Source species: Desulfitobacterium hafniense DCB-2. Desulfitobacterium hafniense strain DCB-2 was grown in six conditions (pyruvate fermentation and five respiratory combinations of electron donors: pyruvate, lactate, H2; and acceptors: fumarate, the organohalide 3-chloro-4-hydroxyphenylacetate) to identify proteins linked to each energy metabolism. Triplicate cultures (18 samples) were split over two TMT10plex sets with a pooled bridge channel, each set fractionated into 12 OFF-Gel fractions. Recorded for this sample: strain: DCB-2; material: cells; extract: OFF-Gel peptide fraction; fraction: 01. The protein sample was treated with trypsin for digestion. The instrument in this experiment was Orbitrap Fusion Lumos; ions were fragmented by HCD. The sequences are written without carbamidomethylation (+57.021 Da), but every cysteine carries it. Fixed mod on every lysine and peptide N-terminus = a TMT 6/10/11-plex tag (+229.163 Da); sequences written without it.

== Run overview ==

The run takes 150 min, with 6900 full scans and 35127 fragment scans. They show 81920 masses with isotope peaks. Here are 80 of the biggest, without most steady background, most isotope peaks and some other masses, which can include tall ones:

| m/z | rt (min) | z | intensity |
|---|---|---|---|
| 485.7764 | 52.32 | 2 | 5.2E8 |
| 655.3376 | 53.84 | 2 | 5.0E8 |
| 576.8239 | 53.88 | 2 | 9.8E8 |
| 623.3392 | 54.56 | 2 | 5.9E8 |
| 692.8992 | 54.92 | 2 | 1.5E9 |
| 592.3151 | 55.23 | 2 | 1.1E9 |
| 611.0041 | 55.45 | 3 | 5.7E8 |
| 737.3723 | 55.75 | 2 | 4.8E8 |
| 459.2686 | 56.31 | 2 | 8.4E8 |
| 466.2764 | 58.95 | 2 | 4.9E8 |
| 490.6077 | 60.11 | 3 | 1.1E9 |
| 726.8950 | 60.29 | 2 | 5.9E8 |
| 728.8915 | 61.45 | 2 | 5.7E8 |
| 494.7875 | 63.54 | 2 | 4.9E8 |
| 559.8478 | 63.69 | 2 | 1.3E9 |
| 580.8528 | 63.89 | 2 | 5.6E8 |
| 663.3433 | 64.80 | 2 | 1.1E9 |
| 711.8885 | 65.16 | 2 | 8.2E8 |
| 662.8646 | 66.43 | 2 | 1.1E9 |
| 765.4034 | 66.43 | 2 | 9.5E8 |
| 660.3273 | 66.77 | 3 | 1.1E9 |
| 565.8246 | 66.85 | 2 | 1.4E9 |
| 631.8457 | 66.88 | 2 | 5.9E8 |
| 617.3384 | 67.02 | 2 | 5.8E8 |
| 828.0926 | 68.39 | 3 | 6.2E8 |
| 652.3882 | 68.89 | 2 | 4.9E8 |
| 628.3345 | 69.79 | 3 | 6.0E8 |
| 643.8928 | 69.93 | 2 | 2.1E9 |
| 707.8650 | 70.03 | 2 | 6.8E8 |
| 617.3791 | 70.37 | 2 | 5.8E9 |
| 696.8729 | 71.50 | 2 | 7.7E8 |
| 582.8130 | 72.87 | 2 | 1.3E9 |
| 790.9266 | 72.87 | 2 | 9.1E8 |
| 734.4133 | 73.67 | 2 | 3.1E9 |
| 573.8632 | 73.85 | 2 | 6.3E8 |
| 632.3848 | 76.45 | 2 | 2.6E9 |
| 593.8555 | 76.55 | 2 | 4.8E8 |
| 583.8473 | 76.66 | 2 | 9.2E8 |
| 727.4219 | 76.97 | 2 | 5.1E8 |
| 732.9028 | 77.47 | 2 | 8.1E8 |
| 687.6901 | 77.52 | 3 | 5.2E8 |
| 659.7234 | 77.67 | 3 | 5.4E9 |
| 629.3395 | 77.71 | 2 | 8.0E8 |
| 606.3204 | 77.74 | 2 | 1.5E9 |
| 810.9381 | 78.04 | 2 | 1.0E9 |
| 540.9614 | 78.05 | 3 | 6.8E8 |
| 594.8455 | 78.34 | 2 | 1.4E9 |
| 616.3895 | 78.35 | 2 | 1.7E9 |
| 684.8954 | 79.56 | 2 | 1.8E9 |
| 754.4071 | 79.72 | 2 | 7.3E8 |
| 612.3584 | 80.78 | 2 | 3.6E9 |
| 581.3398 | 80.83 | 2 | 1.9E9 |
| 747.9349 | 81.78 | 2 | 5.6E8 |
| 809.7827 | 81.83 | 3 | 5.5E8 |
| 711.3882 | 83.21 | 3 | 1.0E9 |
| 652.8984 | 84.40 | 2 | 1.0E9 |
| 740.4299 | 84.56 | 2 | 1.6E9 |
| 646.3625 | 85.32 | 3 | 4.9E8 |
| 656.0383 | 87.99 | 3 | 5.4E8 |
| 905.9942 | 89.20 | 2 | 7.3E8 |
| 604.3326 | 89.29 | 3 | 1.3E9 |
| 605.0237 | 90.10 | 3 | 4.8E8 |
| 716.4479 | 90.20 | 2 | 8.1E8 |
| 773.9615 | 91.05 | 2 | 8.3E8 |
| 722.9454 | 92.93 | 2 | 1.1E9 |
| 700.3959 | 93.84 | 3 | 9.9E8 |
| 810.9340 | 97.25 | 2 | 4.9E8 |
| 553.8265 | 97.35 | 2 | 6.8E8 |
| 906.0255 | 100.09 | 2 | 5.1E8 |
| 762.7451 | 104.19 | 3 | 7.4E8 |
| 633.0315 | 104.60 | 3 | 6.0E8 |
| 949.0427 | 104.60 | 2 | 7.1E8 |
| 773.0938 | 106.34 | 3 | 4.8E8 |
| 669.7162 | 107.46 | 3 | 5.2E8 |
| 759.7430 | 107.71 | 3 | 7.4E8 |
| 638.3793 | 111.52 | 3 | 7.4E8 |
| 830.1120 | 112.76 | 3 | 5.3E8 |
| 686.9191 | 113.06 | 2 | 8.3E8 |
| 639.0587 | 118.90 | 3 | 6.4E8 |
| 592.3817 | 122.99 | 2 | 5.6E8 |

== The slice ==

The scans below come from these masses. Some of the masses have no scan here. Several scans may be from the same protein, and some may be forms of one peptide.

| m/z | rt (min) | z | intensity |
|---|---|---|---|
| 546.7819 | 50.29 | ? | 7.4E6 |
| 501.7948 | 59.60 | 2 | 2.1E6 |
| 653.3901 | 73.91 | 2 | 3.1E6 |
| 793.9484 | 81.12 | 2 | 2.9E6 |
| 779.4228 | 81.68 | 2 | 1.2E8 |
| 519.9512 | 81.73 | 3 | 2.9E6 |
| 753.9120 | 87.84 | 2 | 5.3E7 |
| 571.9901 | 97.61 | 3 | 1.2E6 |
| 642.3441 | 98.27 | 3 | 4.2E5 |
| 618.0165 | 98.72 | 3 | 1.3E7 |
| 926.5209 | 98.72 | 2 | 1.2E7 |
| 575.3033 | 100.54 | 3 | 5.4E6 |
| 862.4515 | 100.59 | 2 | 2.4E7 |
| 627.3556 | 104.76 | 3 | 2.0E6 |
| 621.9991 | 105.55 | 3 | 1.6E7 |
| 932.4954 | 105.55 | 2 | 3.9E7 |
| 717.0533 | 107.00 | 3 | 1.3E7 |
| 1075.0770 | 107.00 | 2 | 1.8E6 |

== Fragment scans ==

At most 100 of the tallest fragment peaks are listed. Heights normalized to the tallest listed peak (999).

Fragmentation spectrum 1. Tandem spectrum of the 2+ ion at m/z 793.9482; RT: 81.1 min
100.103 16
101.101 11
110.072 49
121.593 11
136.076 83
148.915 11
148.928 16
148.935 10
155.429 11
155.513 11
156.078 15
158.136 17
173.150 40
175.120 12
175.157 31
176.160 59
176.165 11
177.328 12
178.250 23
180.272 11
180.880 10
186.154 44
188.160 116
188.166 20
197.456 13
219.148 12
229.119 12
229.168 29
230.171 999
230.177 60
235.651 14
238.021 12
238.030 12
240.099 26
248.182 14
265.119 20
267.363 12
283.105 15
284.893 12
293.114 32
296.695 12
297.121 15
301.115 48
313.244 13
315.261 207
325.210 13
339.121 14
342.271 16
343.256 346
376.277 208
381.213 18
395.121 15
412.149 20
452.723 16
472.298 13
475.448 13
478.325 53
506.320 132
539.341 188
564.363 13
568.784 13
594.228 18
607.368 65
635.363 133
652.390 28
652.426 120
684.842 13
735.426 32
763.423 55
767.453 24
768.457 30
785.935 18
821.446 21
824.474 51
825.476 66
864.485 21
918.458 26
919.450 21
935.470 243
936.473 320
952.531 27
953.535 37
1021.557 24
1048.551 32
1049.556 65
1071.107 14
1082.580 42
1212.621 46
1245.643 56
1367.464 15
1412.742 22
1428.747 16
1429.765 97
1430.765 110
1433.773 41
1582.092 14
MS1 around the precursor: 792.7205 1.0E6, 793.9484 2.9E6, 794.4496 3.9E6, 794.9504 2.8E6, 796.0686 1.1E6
ID: LYEQGDIYK
Reliability: 99%
Assigned peaks: 376.277 is y1 | 539.341 is y2 | 652.426 is y3 | 767.453 is y4 | 824.474 is y5 | 952.531 is y6 | 343.256 is b1 | 506.320 is b2 | 635.363 is b3 | 763.423 is b4 | 935.470 is b6 | 1048.551 is b7 | 315.261 is a1 | 478.325 is a2 | 607.368 is a3 | 735.426 is a4 | 301.115 is int QGD | 136.076 is imm(Y) | 230.171 is tag ion

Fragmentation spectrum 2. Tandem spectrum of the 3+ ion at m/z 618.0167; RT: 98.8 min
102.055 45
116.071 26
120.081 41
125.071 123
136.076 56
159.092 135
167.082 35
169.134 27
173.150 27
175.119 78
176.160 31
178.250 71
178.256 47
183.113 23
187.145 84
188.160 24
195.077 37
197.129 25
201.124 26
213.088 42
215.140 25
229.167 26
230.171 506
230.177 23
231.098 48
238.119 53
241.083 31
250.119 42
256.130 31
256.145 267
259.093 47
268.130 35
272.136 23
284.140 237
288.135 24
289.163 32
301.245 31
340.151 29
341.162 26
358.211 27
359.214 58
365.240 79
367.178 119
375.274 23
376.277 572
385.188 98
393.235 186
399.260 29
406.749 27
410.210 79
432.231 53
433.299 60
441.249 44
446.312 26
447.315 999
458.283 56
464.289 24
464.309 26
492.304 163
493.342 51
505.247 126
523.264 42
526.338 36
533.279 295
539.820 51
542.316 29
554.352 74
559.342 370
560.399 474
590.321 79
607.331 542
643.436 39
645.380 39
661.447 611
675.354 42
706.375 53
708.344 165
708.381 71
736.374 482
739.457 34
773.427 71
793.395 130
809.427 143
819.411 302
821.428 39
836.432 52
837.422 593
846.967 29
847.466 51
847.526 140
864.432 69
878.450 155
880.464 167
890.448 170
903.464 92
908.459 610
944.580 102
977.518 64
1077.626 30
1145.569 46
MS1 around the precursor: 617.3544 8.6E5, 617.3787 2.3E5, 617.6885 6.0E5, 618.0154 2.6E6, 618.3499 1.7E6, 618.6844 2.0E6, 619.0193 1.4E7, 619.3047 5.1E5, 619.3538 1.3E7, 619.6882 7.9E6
ID: YVDETAPWTLAK
Reliability: 99%
Assigned peaks: 376.277 is y1 | 447.315 is y2 | 560.399 is y3 | 661.447 is y4 | 847.526 is y5 | 944.580 is y6 | 393.235 is b1 | 492.304 is b2 | 607.331 is b3 | 736.374 is b4 | 837.422 is b5 | 908.459 is b6 | 643.436 is y4-18 | 819.411 is b5-18 | 890.448 is b6-18 | 365.240 is a1 | 464.309 is a2 | 708.381 is a4 | 809.427 is a5 | 880.464 is a6 | 187.145 is int TL-28 | 197.129 is int TL-18 | 213.088 is int ET-18 | 215.140 is int TL | 231.098 is int ET | 256.145 is int PW-28 | 284.140 is int PW | 288.135 is int WT | 367.178 is int PWT-18 | 385.188 is int PWT | 102.055 is imm(E) | 136.076 is imm(Y) | 159.092 is imm(W) | 230.171 is tag ion

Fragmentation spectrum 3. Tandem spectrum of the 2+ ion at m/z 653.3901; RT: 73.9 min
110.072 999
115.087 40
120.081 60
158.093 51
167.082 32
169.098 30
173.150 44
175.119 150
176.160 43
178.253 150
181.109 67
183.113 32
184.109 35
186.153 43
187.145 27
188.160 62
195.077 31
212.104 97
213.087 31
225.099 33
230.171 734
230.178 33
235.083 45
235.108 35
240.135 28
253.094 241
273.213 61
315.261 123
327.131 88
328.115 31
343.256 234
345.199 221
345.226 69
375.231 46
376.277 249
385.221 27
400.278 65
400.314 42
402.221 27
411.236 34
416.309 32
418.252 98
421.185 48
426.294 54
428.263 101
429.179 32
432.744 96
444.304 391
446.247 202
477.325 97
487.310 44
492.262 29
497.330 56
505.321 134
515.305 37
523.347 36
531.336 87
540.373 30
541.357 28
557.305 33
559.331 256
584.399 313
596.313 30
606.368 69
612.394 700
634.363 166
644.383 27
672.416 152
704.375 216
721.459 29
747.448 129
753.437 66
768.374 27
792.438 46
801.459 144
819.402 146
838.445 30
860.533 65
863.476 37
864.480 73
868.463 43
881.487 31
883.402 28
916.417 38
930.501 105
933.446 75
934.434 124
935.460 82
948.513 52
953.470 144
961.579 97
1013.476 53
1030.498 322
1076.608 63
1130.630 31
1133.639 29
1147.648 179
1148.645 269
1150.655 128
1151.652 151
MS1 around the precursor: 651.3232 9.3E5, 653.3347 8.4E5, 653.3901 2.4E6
ID: DTLIEEK
Reliability: 99%
Assigned peaks: 376.277 is y1 | 505.321 is y2 | 634.363 is y3 | 747.448 is y4 | 860.533 is y5 | 961.579 is y6 | 345.199 is b1 | 446.247 is b2 | 559.331 is b3 | 672.416 is b4 | 801.459 is b5 | 930.501 is b6 | 487.310 is y2-18 | 418.252 is a2 | 531.336 is a3 | 644.383 is parent-18^2+ | 230.171 is tag ion

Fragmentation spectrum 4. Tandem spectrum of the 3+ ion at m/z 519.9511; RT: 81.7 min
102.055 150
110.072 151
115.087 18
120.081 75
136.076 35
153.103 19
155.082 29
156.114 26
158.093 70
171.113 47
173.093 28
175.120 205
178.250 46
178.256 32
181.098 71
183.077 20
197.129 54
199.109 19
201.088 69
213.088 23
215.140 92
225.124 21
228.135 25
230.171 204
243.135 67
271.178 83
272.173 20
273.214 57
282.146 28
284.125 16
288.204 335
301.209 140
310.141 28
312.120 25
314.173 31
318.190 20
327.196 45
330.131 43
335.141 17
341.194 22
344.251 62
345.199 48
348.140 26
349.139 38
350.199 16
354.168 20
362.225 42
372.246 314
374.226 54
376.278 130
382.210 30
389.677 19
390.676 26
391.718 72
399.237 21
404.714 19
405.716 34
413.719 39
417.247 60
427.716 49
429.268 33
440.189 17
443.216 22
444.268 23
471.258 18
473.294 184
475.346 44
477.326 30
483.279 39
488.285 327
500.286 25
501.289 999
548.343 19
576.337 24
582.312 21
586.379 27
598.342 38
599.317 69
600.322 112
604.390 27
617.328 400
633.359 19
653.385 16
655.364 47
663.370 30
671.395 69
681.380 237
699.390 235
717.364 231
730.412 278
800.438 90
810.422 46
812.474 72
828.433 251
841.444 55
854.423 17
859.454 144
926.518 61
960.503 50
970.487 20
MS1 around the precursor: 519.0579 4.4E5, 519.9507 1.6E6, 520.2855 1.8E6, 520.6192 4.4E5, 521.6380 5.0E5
ID: AAEPTELEAELR
Reliability: 99%
Assigned peaks: 175.120 is y1 | 288.204 is y2 | 417.247 is y3 | 488.285 is y4 | 617.328 is y5 | 730.412 is y6 | 859.454 is y7 | 960.503 is y8 | 301.209 is b1 | 372.246 is b2 | 501.289 is b3 | 598.342 is b4 | 699.390 is b5 | 828.433 is b6 | 158.093 is y1-17 | 271.178 is y2-17 | 399.237 is y3-18 | 471.258 is y4-17 | 599.317 is y5-18 | 841.444 is y7-18 | 483.279 is b3-18 | 681.380 is b5-18 | 810.422 is b6-18 | 273.214 is a1 | 344.251 is a2 | 473.294 is a3 | 671.395 is a5 | 800.438 is a6 | 171.113 is int PT-28 | 173.093 is int AE-28 | 181.098 is int PT-18 | 183.077 is int AE-18 | 199.109 is int PT | 201.088 is int AE | 215.140 is int EL-28 | 225.124 is int EL-18 | 243.135 is int EL | 312.120 is int EAE-18 | 314.173 is int LEA | 330.131 is int EAE | 443.216 is int ELEA | 102.055 is imm(E) | 230.171 is tag ion

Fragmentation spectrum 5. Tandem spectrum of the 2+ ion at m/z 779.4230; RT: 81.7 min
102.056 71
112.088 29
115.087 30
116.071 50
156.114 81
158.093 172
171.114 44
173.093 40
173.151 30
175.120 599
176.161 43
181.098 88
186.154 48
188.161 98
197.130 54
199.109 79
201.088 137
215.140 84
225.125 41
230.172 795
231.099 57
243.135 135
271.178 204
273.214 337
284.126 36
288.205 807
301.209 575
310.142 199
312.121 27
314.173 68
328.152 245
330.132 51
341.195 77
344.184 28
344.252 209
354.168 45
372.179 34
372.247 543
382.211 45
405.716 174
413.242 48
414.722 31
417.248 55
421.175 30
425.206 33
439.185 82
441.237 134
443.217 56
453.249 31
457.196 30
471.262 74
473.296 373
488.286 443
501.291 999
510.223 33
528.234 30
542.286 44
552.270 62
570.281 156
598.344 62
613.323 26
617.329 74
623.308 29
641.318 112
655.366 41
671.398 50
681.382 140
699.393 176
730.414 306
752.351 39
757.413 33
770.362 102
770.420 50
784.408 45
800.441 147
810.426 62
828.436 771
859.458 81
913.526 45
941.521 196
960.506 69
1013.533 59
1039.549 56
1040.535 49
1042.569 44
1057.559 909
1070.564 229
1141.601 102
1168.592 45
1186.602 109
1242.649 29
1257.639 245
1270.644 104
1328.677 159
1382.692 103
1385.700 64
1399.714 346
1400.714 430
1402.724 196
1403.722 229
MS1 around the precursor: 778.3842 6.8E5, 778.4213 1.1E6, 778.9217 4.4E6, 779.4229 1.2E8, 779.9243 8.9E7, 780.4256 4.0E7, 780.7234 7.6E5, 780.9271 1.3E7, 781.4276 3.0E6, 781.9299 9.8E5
Same neutral mass as scan 4, at another charge and at about the same time. The peaks in common include scan 4's y1, y2, y3, y4, y5, y6, y7 and y8.
ID: AAEPTELEAELR
Reliability: 99%
Assigned peaks: 175.120 is y1 | 288.205 is y2 | 417.248 is y3 | 488.286 is y4 | 617.329 is y5 | 730.414 is y6 | 859.458 is y7 | 960.506 is y8 | 1057.559 is y9 | 1186.602 is y10 | 1257.639 is y11 | 301.209 is b1 | 372.247 is b2 | 501.291 is b3 | 598.344 is b4 | 699.393 is b5 | 828.436 is b6 | 941.521 is b7 | 1070.564 is b8 | 1141.601 is b9 | 1270.644 is b10 | 158.093 is y1-17 | 271.178 is y2-17 | 471.262 is y4-17 | 1039.549 is y9-18 | 1040.535 is y9-17 | 1168.592 is y10-18 | 681.382 is b5-18 | 810.426 is b6-18 | 273.214 is a1 | 344.252 is a2 | 473.296 is a3 | 671.398 is a5 | 800.441 is a6 | 913.526 is a7 | 1042.569 is a8 | 1242.649 is a10 | 770.420 is parent-18^2+ | 171.114 is int PT-28 | 173.093 is int AE-28 | 181.098 is int PT-18 | 199.109 is int PT | 201.088 is int AE | 215.140 is int EL-28 | 225.125 is int EL-18 | 231.099 is int TE | 243.135 is int EL | 310.142 is int EPT-18 | 312.121 is int EAE-18 | 314.173 is int LEA | 328.152 is int EPT | 330.132 is int EAE | 344.184 is int TEL | 354.168 is int ELE-18 | 372.179 is int ELE | 441.237 is int PTEL | 443.217 is int ELEA | 457.196 is int EPTE | 570.281 is int PTELE | 641.318 is int PTELEA | 102.056 is imm(E) | 112.088 is imm(R-17) | 230.172 is tag ion

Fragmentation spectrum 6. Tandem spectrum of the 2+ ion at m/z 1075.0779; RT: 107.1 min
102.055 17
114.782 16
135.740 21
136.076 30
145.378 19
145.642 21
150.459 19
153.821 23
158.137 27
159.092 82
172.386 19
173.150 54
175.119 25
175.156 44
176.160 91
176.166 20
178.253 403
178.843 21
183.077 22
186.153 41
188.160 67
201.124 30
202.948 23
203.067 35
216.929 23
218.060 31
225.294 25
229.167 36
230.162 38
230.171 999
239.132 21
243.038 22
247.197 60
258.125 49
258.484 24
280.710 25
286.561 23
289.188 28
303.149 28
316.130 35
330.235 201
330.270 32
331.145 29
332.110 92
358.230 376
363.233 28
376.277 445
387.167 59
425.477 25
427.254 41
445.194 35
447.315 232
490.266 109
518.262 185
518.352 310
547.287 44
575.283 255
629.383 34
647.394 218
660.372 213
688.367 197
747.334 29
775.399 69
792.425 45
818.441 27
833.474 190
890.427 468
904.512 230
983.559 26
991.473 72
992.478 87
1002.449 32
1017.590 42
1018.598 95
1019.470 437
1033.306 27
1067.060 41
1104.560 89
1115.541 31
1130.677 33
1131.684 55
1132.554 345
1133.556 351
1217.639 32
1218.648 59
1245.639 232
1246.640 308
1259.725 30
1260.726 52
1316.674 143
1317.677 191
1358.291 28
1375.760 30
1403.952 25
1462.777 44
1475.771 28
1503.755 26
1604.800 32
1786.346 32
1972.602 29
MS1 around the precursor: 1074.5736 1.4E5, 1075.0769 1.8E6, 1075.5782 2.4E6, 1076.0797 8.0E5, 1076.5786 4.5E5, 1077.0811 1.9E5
ID: QCGISDELLAWEAAK
Reliability: 99%
Assigned peaks: 376.277 is y1 | 447.315 is y2 | 518.352 is y3 | 647.394 is y4 | 833.474 is y5 | 904.512 is y6 | 1017.590 is y7 | 1130.677 is y8 | 1259.725 is y9 | 358.230 is b1 | 518.262 is b2 | 575.283 is b3 | 688.367 is b4 | 775.399 is b5 | 890.427 is b6 | 1019.470 is b7 | 1132.554 is b8 | 1245.639 is b9 | 1316.674 is b10 | 629.383 is y4-18 | 1002.449 is b7-17 | 330.235 is a1 | 490.266 is a2 | 547.287 is a3 | 660.372 is a4 | 991.473 is a7 | 1104.560 is a8 | 1217.639 is a9 | 201.124 is int IS | 203.067 is int SD | 218.060 is int CG | 258.125 is int AW | 316.130 is int WE | 331.145 is int CGI | 332.110 is int SDE | 387.167 is int AWE | 427.254 is int ELLA | 445.194 is int ISDE | 102.055 is imm(E) | 159.092 is imm(W) | 230.171 is tag ion | 992.478 is a7 isotope | 1133.556 is b8 isotope | 1246.640 is b9 isotope | 1317.677 is b10 isotope

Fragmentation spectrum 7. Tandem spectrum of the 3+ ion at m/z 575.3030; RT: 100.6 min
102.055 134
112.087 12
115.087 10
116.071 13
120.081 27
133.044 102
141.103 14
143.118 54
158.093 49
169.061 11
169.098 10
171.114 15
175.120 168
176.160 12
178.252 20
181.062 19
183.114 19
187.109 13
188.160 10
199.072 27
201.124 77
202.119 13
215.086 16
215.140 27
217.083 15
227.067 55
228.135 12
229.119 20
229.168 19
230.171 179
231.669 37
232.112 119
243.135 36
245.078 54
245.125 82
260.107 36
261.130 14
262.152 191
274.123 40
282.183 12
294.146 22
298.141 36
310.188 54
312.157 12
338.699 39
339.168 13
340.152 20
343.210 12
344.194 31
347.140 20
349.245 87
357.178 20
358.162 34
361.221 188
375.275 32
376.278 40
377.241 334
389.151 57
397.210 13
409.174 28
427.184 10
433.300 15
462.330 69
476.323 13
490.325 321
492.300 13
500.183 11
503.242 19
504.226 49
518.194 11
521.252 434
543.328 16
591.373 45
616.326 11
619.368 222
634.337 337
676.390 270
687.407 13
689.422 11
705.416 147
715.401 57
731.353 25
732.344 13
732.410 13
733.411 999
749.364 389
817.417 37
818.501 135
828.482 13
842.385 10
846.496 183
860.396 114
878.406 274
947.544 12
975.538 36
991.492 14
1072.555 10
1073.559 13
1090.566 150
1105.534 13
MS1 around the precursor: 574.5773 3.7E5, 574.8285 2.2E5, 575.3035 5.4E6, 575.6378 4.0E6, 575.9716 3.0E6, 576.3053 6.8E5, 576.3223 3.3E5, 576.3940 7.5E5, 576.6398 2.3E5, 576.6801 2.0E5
ID: FIEGGLEDLCVSR
Reliability: 99%
Assigned peaks: 175.120 is y1 | 262.152 is y2 | 361.221 is y3 | 521.252 is y4 | 261.130 is y4^2+ | 634.337 is y5 | 749.364 is y6 | 878.406 is y7 | 991.492 is y8 | 1105.534 is y10 | 377.241 is b1 | 490.325 is b2 | 619.368 is b3 | 676.390 is b4 | 733.411 is b5 | 846.496 is b6 | 975.538 is b7 | 1090.566 is b8 | 158.093 is y1-17 | 245.125 is y2-17 | 343.210 is y3-18 | 344.194 is y3-17 | 503.242 is y4-18 | 504.226 is y4-17 | 616.326 is y5-18 | 731.353 is y6-18 | 732.344 is y6-17 | 860.396 is y7-18 | 715.401 is b5-18 | 828.482 is b6-18 | 1072.555 is b8-18 | 349.245 is a1 | 462.330 is a2 | 591.373 is a3 | 705.416 is a5 | 818.501 is a6 | 947.544 is a7 | 143.118 is int GL-28 | 169.098 is int VS-18 | 171.114 is int GL | 187.109 is int VS | 201.124 is int DL-28 | 215.140 is int IE-28 | 217.083 is int ED-28 | 227.067 is int ED-18 | 228.135 is int GGL | 229.119 is int DL | 232.112 is int CV-28 | 243.135 is int IE | 245.078 is int ED | 260.107 is int CV | 274.123 is int LC | 340.152 is int LED-18 | 347.140 is int CVS | 357.178 is int IEGG | 358.162 is int LED | 389.151 is int DLC | 518.194 is int EDLC | 102.055 is imm(E) | 112.087 is imm(R-17) | 120.081 is imm(F) | 133.044 is imm(C(cam)) | 230.171 is tag ion | 1073.559 is b8-18 isotope

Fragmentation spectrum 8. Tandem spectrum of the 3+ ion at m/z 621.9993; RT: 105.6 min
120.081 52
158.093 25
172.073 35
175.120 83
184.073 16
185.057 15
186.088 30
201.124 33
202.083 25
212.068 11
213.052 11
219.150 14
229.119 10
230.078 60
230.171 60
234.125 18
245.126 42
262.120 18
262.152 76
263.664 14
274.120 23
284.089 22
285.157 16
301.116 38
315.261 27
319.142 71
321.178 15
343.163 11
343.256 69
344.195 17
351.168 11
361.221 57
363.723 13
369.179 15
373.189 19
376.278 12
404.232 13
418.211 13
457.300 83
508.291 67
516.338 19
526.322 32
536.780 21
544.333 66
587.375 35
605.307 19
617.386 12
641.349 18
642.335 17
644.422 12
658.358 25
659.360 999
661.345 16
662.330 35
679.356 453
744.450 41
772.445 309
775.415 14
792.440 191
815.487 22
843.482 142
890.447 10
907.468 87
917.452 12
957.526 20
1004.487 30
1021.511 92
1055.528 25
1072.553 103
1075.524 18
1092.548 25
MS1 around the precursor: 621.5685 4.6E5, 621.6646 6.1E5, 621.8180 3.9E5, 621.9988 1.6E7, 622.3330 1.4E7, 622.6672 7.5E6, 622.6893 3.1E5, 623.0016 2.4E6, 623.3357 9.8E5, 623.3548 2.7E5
ID: LNSDLANDLGNFVSR
Reliability: 99%
Assigned peaks: 175.120 is y1 | 262.152 is y2 | 361.221 is y3 | 508.291 is y4 | 679.356 is y6 | 792.440 is y7 | 907.468 is y8 | 1021.511 is y9 | 1092.548 is y10 | 343.256 is b1 | 457.300 is b2 | 544.333 is b3 | 659.360 is b4 | 772.445 is b5 | 843.482 is b6 | 957.526 is b7 | 1072.553 is b8 | 158.093 is y1-17 | 245.126 is y2-17 | 344.195 is y3-17 | 605.307 is y5-17 | 661.345 is y6-18 | 662.330 is y6-17 | 775.415 is y7-17 | 890.447 is y8-17 | 1004.487 is y9-17 | 1075.524 is y10-17 | 526.322 is b3-18 | 641.349 is b4-18 | 642.335 is b4-17 | 1055.528 is b8-17 | 315.261 is a1 | 516.338 is a3 | 744.450 is a5 | 815.487 is a6 | 172.073 is int GN | 184.073 is int NS-18 | 186.088 is int AN | 201.124 is int DL-28 | 202.083 is int NS | 229.119 is int DL | 230.078 is int ND | 234.125 is int NF-28 | 262.120 is int NF | 285.157 is int LGN | 301.116 is int AND | 319.142 is int GNF | 343.163 is int NDL | 418.211 is int GNFV | 120.081 is imm(F) | 230.171 is tag ion

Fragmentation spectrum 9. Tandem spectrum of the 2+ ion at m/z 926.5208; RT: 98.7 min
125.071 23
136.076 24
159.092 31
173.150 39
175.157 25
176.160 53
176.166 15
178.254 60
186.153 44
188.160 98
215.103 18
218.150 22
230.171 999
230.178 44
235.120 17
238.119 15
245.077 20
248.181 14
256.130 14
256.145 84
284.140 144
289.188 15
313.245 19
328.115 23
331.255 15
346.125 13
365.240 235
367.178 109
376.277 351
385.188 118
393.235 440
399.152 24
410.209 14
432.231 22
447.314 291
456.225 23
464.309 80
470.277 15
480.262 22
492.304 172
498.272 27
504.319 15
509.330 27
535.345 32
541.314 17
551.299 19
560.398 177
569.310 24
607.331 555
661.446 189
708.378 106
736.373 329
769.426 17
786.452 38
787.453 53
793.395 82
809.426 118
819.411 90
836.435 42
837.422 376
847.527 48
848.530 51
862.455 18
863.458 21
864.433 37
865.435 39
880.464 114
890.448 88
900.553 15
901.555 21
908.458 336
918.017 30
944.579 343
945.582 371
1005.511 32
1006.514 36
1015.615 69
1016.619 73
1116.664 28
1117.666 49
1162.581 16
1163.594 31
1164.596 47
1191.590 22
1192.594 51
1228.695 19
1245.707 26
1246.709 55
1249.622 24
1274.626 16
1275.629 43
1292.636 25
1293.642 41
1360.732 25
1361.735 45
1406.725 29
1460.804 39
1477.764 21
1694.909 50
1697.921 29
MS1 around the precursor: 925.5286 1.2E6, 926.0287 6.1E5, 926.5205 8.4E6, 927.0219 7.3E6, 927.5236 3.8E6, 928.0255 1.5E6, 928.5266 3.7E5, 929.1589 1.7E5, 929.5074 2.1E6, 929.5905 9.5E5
Same neutral mass as scan 2, in a different charge state and at about the same time. The peaks in common include scan 2's b5, b6, y1, y2, y3, y4, y5 and y6.
ID: YVDETAPWTLAK
Reliability: 99%
Assigned peaks: 376.277 is y1 | 447.314 is y2 | 560.398 is y3 | 661.446 is y4 | 847.527 is y5 | 944.579 is y6 | 1015.615 is y7 | 1116.664 is y8 | 1245.707 is y9 | 1360.732 is y10 | 393.235 is b1 | 492.304 is b2 | 607.331 is b3 | 736.373 is b4 | 837.422 is b5 | 908.458 is b6 | 1005.511 is b7 | 1191.590 is b8 | 1292.636 is b9 | 819.411 is b5-18 | 890.448 is b6-18 | 1274.626 is b9-18 | 365.240 is a1 | 464.309 is a2 | 708.378 is a4 | 809.426 is a5 | 880.464 is a6 | 1163.594 is a8 | 215.103 is int VD | 245.077 is int DE | 256.145 is int PW-28 | 284.140 is int PW | 328.115 is int DET-18 | 346.125 is int DET | 367.178 is int PWT-18 | 385.188 is int PWT | 456.225 is int TAPW | 498.272 is int PWTL | 569.310 is int PWTLA | 136.076 is imm(Y) | 159.092 is imm(W) | 230.171 is tag ion | 848.530 is y5 isotope | 945.582 is y6 isotope | 1006.514 is b7 isotope | 1016.619 is y7 isotope

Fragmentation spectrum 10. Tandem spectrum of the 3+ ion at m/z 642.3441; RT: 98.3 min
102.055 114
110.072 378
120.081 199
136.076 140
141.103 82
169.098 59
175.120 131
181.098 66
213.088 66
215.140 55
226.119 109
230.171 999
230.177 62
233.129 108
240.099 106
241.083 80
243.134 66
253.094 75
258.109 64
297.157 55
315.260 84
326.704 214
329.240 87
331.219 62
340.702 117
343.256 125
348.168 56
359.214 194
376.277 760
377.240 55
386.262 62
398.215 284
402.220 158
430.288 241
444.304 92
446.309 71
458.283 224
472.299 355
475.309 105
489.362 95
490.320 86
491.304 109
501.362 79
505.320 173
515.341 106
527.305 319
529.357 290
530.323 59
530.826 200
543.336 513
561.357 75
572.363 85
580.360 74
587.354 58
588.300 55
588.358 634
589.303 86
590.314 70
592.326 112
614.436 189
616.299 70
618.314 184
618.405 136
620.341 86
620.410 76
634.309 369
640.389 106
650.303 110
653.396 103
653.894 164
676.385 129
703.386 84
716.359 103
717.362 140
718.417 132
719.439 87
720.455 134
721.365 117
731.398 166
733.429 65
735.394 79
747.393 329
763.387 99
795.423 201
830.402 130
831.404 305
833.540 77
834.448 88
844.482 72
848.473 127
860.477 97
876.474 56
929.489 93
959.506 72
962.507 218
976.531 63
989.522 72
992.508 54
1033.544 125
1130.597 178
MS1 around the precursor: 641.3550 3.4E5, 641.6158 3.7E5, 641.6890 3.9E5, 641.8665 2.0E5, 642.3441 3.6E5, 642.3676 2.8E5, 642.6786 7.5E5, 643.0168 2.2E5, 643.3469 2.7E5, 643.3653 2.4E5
ID: LEAHDPAGALENLW[Trp->Kynurenin]R
Reliability: 90%
Assigned peaks: 175.120 is y1 | 592.326 is y4 | 721.365 is y5 | 834.448 is y6 | 962.507 is y8 | 1033.544 is y9 | 1130.597 is y10 | 343.256 is b1 | 472.299 is b2 | 543.336 is b3 | 340.702 is b4^2+ | 795.423 is b5 | 398.215 is b5^2+ | 348.168 is y2-17 | 315.260 is a1 | 444.304 is a2 | 515.341 is a3 | 226.119 is int PAG | 297.157 is int PAGA | 102.055 is imm(E) | 110.072 is imm(H) | 230.171 is tag ion

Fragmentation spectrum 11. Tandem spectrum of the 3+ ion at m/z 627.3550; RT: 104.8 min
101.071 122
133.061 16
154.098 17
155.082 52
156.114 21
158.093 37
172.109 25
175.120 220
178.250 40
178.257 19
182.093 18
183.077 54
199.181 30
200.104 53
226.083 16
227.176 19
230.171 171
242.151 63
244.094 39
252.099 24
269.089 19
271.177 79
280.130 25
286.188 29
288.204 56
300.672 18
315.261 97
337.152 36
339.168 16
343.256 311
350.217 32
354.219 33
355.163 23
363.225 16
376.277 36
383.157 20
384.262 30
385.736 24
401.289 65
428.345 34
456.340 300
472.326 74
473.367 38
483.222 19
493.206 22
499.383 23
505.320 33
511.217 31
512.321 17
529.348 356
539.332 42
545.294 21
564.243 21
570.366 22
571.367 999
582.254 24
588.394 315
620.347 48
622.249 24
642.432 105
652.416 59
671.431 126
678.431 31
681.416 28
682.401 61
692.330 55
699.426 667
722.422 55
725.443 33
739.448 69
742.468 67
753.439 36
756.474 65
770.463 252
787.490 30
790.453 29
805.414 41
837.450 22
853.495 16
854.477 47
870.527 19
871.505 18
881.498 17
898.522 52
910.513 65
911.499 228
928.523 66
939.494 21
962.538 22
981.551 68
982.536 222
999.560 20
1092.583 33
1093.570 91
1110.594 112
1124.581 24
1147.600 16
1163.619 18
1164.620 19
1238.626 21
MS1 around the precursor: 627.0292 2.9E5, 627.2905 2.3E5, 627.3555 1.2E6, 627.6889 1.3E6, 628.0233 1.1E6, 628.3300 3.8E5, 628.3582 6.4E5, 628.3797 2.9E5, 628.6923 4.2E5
ID: IDLQAFSIEEEK
Reliability: 50%
Alternative assignments: IDLAQFSIEEEK (15%)
Assigned peaks under the best match: 376.277 is y1 | 505.320 is y2 | 1110.594 is y7 | 343.256 is b1 | 571.367 is b3 | 699.426 is b4 | 770.463 is b5 | 1092.583 is y7-18 | 1093.570 is y7-17 | 1163.619 is y8-18 | 681.416 is b4-18 | 682.401 is b4-17 | 753.439 is b5-17 | 315.261 is a1 | 671.431 is a4 | 742.468 is a5 | 101.071 is imm(Q) | 230.171 is tag ion | 1164.620 is y8-18 isotope
Probably co-isolated: EWM[Oxidation]LITAGIDEK, charge 3, m/z 627.35; its peaks: 545.294 is b2 | 620.347 is y3 | 692.330 is b3 | 790.453 is y5 | 805.414 is b4 | 962.538 is y7 | 1147.600 is b8

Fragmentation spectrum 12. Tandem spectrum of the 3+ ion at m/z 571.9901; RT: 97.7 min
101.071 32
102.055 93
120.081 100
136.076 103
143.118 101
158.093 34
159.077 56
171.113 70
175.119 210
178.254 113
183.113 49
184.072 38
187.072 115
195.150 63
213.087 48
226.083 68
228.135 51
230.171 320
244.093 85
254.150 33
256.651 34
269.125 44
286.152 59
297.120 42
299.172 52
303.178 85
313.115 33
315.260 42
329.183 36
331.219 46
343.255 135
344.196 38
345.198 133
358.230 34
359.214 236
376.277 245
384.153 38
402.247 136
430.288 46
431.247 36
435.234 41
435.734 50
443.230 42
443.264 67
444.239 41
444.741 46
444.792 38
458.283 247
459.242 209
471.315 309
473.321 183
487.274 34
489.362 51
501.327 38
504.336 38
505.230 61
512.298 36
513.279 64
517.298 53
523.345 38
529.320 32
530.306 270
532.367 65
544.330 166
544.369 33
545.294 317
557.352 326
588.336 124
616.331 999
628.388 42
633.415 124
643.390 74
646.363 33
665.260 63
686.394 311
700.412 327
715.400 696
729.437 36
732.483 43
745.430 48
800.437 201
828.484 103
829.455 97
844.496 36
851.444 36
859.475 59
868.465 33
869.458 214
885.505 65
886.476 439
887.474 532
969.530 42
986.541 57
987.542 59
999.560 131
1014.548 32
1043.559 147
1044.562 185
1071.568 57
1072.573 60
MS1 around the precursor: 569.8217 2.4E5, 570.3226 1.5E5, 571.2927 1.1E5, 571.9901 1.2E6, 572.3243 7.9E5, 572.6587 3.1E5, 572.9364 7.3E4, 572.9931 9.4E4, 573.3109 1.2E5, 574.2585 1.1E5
ID: EWAVLGEGIQVQR
Reliability: 99%
Assigned peaks: 175.119 is y1 | 303.178 is y2 | 402.247 is y3 | 530.306 is y4 | 643.390 is y5 | 700.412 is y6 | 829.455 is y7 | 886.476 is y8 | 999.560 is y9 | 359.214 is b1 | 545.294 is b2 | 616.331 is b3 | 715.400 is b4 | 828.484 is b5 | 885.505 is b6 | 1014.548 is b7 | 1071.568 is b8 | 158.093 is y1-17 | 286.152 is y2-17 | 512.298 is y4-18 | 513.279 is y4-17 | 868.465 is y8-18 | 869.458 is y8-17 | 331.219 is a1 | 517.298 is a2 | 588.336 is a3 | 143.118 is int AV-28 | 159.077 is int GE-28 | 171.113 is int AV | 187.072 is int GE | 226.083 is int GEG-18 | 228.135 is int QV | 244.093 is int GEG | 299.172 is int GIQ | 101.071 is imm(Q) | 102.055 is imm(E) | 230.171 is tag ion | 1072.573 is b8 isotope

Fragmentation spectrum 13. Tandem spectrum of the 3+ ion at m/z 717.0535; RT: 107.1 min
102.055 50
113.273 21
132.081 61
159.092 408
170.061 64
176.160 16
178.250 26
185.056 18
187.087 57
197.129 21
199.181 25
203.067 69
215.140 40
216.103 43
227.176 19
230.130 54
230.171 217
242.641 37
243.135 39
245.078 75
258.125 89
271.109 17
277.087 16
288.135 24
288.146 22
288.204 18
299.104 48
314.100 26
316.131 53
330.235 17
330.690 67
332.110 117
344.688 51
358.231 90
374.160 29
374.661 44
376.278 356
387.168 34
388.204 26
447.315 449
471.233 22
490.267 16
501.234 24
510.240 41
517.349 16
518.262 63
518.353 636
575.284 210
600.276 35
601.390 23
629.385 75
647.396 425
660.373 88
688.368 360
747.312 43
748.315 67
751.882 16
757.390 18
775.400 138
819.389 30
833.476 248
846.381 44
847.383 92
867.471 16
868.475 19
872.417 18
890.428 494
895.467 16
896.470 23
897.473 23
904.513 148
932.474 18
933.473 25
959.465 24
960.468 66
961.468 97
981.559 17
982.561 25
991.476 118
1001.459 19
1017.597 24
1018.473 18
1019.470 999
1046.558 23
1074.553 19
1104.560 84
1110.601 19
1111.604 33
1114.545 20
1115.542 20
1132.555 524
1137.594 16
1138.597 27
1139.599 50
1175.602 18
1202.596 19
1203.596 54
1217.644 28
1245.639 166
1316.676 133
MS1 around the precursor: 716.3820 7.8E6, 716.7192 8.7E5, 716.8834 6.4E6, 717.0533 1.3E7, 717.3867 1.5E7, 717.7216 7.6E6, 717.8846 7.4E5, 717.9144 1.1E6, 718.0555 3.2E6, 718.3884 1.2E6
Same neutral mass as scan 6, at another charge and at about the same time. Shared peaks include that scan's b10, y1, y2, y3, y4, y5, y6 and y7.
ID: QCGISDELLAWEAAK
Reliability: 99%
Assigned peaks: 376.278 is y1 | 447.315 is y2 | 518.353 is y3 | 647.396 is y4 | 833.476 is y5 | 904.513 is y6 | 1017.597 is y7 | 896.470 is y14^2+ | 358.231 is b1 | 518.262 is b2 | 575.284 is b3 | 688.368 is b4 | 775.400 is b5 | 890.428 is b6 | 1019.470 is b7 | 1132.555 is b8 | 1245.639 is b9 | 1316.676 is b10 | 629.385 is y4-18 | 501.234 is b2-17 | 757.390 is b5-18 | 872.417 is b6-18 | 1001.459 is b7-18 | 1114.545 is b8-18 | 330.235 is a1 | 490.267 is a2 | 660.373 is a4 | 991.476 is a7 | 1104.560 is a8 | 1217.644 is a9 | 185.056 is int SD-18 | 199.181 is int LL-28 | 203.067 is int SD | 215.140 is int EL-28 | 227.176 is int LL | 230.130 is int AW-28 | 243.135 is int EL | 245.078 is int DE | 258.125 is int AW | 288.135 is int WE-28 | 314.100 is int SDE-18 | 316.131 is int WE | 332.110 is int SDE | 387.168 is int AWE | 102.055 is imm(E) | 159.092 is imm(W) | 230.171 is tag ion | 1115.542 is b8-18 isotope

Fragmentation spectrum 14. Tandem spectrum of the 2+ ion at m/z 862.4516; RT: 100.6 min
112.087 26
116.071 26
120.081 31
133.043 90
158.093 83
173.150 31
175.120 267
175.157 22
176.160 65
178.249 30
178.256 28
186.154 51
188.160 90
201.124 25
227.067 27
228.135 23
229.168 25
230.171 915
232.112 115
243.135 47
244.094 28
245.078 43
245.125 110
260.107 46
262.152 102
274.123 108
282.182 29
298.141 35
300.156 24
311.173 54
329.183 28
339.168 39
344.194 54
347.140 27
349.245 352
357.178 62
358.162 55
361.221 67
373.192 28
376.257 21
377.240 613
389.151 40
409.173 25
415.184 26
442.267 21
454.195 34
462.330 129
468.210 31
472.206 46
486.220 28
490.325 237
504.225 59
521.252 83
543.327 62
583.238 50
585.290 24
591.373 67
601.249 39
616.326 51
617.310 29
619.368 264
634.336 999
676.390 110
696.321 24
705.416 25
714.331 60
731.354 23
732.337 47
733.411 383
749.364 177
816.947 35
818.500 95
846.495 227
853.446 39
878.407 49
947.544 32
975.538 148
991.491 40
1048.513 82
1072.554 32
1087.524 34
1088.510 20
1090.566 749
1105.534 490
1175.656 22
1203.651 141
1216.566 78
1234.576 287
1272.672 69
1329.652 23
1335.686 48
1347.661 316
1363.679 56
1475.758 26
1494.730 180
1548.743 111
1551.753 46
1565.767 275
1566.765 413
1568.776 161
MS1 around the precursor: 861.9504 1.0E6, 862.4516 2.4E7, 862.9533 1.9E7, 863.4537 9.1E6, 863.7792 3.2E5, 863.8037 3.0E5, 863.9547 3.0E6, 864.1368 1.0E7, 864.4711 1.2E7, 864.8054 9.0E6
The same neutral mass as scan 7, in a different charge state and at about the same time. Shared peaks include scan 7's y2, y3, y4, y5, y6, y7, y8 and y10.
ID: FIEGGLEDLCVSR
Reliability: 99%
Assigned peaks: 175.120 is y1 | 262.152 is y2 | 361.221 is y3 | 521.252 is y4 | 634.336 is y5 | 749.364 is y6 | 878.407 is y7 | 991.491 is y8 | 1048.513 is y9 | 1105.534 is y10 | 1234.576 is y11 | 1347.661 is y12 | 377.240 is b1 | 490.325 is b2 | 619.368 is b3 | 676.390 is b4 | 733.411 is b5 | 846.495 is b6 | 975.538 is b7 | 1090.566 is b8 | 1203.651 is b9 | 1363.679 is b10 | 158.093 is y1-17 | 245.125 is y2-17 | 344.194 is y3-17 | 504.225 is y4-17 | 616.326 is y5-18 | 617.310 is y5-17 | 731.354 is y6-18 | 732.337 is y6-17 | 1087.524 is y10-18 | 1088.510 is y10-17 | 1216.566 is y11-18 | 1329.652 is y12-18 | 1072.554 is b8-18 | 349.245 is a1 | 462.330 is a2 | 591.373 is a3 | 705.416 is a5 | 818.500 is a6 | 947.544 is a7 | 1175.656 is a9 | 1335.686 is a10 | 853.446 is parent-18^2+ | 227.067 is int ED-18 | 228.135 is int GGL | 232.112 is int CV-28 | 243.135 is int IE | 244.094 is int EGG | 245.078 is int ED | 260.107 is int CV | 274.123 is int LC | 300.156 is int IEG | 347.140 is int CVS | 357.178 is int IEGG | 358.162 is int LED | 373.192 is int LCV | 389.151 is int DLC | 415.184 is int GLED | 112.087 is imm(R-17) | 120.081 is imm(F) | 133.043 is imm(C(cam)) | 230.171 is tag ion

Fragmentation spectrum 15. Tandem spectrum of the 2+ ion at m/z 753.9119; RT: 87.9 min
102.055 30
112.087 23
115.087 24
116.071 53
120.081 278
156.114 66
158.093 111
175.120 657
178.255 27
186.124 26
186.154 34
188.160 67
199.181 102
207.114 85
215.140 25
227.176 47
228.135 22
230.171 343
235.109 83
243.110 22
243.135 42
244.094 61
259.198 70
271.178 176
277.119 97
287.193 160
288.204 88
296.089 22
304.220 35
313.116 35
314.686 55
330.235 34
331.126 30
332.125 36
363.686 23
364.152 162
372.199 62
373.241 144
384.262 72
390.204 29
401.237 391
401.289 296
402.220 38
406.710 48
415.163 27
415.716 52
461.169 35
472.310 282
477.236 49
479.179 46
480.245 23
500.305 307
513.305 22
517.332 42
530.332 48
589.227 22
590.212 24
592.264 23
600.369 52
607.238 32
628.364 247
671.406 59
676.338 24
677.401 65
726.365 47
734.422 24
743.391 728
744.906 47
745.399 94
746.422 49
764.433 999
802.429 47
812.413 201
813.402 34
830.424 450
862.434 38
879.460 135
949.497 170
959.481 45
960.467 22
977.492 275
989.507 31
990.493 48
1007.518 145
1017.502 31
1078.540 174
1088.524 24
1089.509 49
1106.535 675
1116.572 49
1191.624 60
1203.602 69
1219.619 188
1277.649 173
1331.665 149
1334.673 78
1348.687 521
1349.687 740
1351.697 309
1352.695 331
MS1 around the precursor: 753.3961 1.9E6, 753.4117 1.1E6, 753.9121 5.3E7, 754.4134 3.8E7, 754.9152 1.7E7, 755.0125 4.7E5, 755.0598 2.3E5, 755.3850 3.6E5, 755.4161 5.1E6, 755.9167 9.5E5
ID: GNVQDSFELIR
Reliability: 99%
Assigned peaks: 175.120 is y1 | 288.204 is y2 | 401.289 is y3 | 530.332 is y4 | 677.401 is y5 | 764.433 is y6 | 879.460 is y7 | 1007.518 is y8 | 287.193 is b1 | 401.237 is b2 | 500.305 is b3 | 628.364 is b4 | 743.391 is b5 | 830.424 is b6 | 977.492 is b7 | 1106.535 is b8 | 1219.619 is b9 | 158.093 is y1-17 | 271.178 is y2-17 | 384.262 is y3-17 | 513.305 is y4-17 | 746.422 is y6-18 | 862.434 is y7-17 | 989.507 is y8-18 | 990.493 is y8-17 | 1203.602 is y10-17 | 726.365 is b5-17 | 812.413 is b6-18 | 813.402 is b6-17 | 959.481 is b7-18 | 960.467 is b7-17 | 1088.524 is b8-18 | 1089.509 is b8-17 | 259.198 is a1 | 373.241 is a2 | 472.310 is a3 | 600.369 is a4 | 802.429 is a6 | 949.497 is a7 | 1078.540 is a8 | 1191.624 is a9 | 744.906 is parent-18^2+ | 745.399 is parent-17^2+ | 199.181 is int LI-28 | 207.114 is int SF-28 | 215.140 is int EL-28 | 227.176 is int LI | 228.135 is int VQ | 235.109 is int SF | 243.135 is int EL | 244.094 is int QD | 277.119 is int FE | 313.116 is int QDS-18 | 331.126 is int QDS | 364.152 is int SFE | 390.204 is int FEL | 477.236 is int SFEL | 479.179 is int DSFE | 102.055 is imm(E) | 112.087 is imm(R-17) | 120.081 is imm(F) | 230.171 is tag ion

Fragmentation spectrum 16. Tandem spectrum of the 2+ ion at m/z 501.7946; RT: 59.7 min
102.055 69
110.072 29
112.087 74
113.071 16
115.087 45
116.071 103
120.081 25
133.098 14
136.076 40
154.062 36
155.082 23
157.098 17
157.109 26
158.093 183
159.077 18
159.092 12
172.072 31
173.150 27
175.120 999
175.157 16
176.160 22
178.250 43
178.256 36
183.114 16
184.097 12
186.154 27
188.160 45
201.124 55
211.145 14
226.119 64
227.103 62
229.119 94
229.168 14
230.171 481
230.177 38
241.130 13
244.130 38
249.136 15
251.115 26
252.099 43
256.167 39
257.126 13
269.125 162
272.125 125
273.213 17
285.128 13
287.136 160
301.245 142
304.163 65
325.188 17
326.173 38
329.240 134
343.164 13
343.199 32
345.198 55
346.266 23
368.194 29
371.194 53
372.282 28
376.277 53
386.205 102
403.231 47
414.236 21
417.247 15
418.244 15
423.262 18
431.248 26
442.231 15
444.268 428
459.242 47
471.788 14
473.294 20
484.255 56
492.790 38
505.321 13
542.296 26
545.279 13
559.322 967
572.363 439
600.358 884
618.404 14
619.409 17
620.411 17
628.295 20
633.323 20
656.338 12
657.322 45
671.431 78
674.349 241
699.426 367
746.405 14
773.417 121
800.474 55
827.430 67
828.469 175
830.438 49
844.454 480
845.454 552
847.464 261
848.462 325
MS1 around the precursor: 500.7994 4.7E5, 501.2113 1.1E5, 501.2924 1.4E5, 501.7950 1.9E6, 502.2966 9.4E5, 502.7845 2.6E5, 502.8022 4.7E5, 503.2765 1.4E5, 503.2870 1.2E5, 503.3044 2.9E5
ID: VDGVVER
Reliability: 95%
Assigned peaks: 175.120 is y1 | 304.163 is y2 | 403.231 is y3 | 559.322 is y5 | 674.349 is y6 | 329.240 is b1 | 444.268 is b2 | 600.358 is b4 | 699.426 is b5 | 828.469 is b6 | 157.109 is y1-18 | 158.093 is y1-17 | 287.136 is y2-17 | 386.205 is y3-17 | 542.296 is y5-17 | 656.338 is y6-18 | 657.322 is y6-17 | 301.245 is a1 | 473.294 is a3 | 572.363 is a4 | 671.431 is a5 | 800.474 is a6 | 492.790 is parent-18^2+ | 157.098 is int GV | 201.124 is int VE-28 | 229.119 is int VE | 256.167 is int GVV | 272.125 is int DGV | 371.194 is int DGVV | 102.055 is imm(E) | 112.087 is imm(R-17) | 230.171 is tag ion

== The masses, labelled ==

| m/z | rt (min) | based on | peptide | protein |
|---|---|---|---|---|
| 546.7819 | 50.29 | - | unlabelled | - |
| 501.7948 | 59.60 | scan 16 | VDGVVER | metG |
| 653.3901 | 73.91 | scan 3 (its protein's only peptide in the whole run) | DTLIEEK | DNA protecting protein DprA (B8FRH4) (rests on one peptide) |
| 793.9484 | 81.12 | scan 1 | LYEQGDIYK | metG |
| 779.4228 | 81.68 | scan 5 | AAEPTELEAELR | metG |
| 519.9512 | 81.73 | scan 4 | AAEPTELEAELR | metG |
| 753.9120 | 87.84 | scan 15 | GNVQDSFELIR | metG |
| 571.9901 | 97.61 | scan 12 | EWAVLGEGIQVQR | metG |
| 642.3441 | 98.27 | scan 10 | LEAHDPAGALENLW[Trp->Kynurenin]R | metG |
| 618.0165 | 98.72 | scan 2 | YVDETAPWTLAK | metG |
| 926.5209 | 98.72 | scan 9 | YVDETAPWTLAK | metG |
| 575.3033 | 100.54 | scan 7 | FIEGGLEDLCVSR | metG |
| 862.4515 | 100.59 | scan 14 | FIEGGLEDLCVSR | metG |
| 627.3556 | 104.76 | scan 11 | IDLQAFSIEEEK (uncertain) | - |
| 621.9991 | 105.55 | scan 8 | LNSDLANDLGNFVSR | metG |
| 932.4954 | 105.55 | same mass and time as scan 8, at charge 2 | LNSDLANDLGNFVSR | metG |
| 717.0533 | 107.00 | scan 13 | QCGISDELLAWEAAK | metG |
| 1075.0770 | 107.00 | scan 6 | QCGISDELLAWEAAK | metG |

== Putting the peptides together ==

- Scans 1, 2, 4, 5, 6, 7, 8, 9, 10, 12, 13, 14, 15 and 16: 10 peptides of Methionine--tRNA ligase (metG, B8FY31). These scans cover residues 69-75, 109-117, 193-205, 301-311, 343-357, 373-384, 398-412, 420-431 and 471-498 of its 647 residues.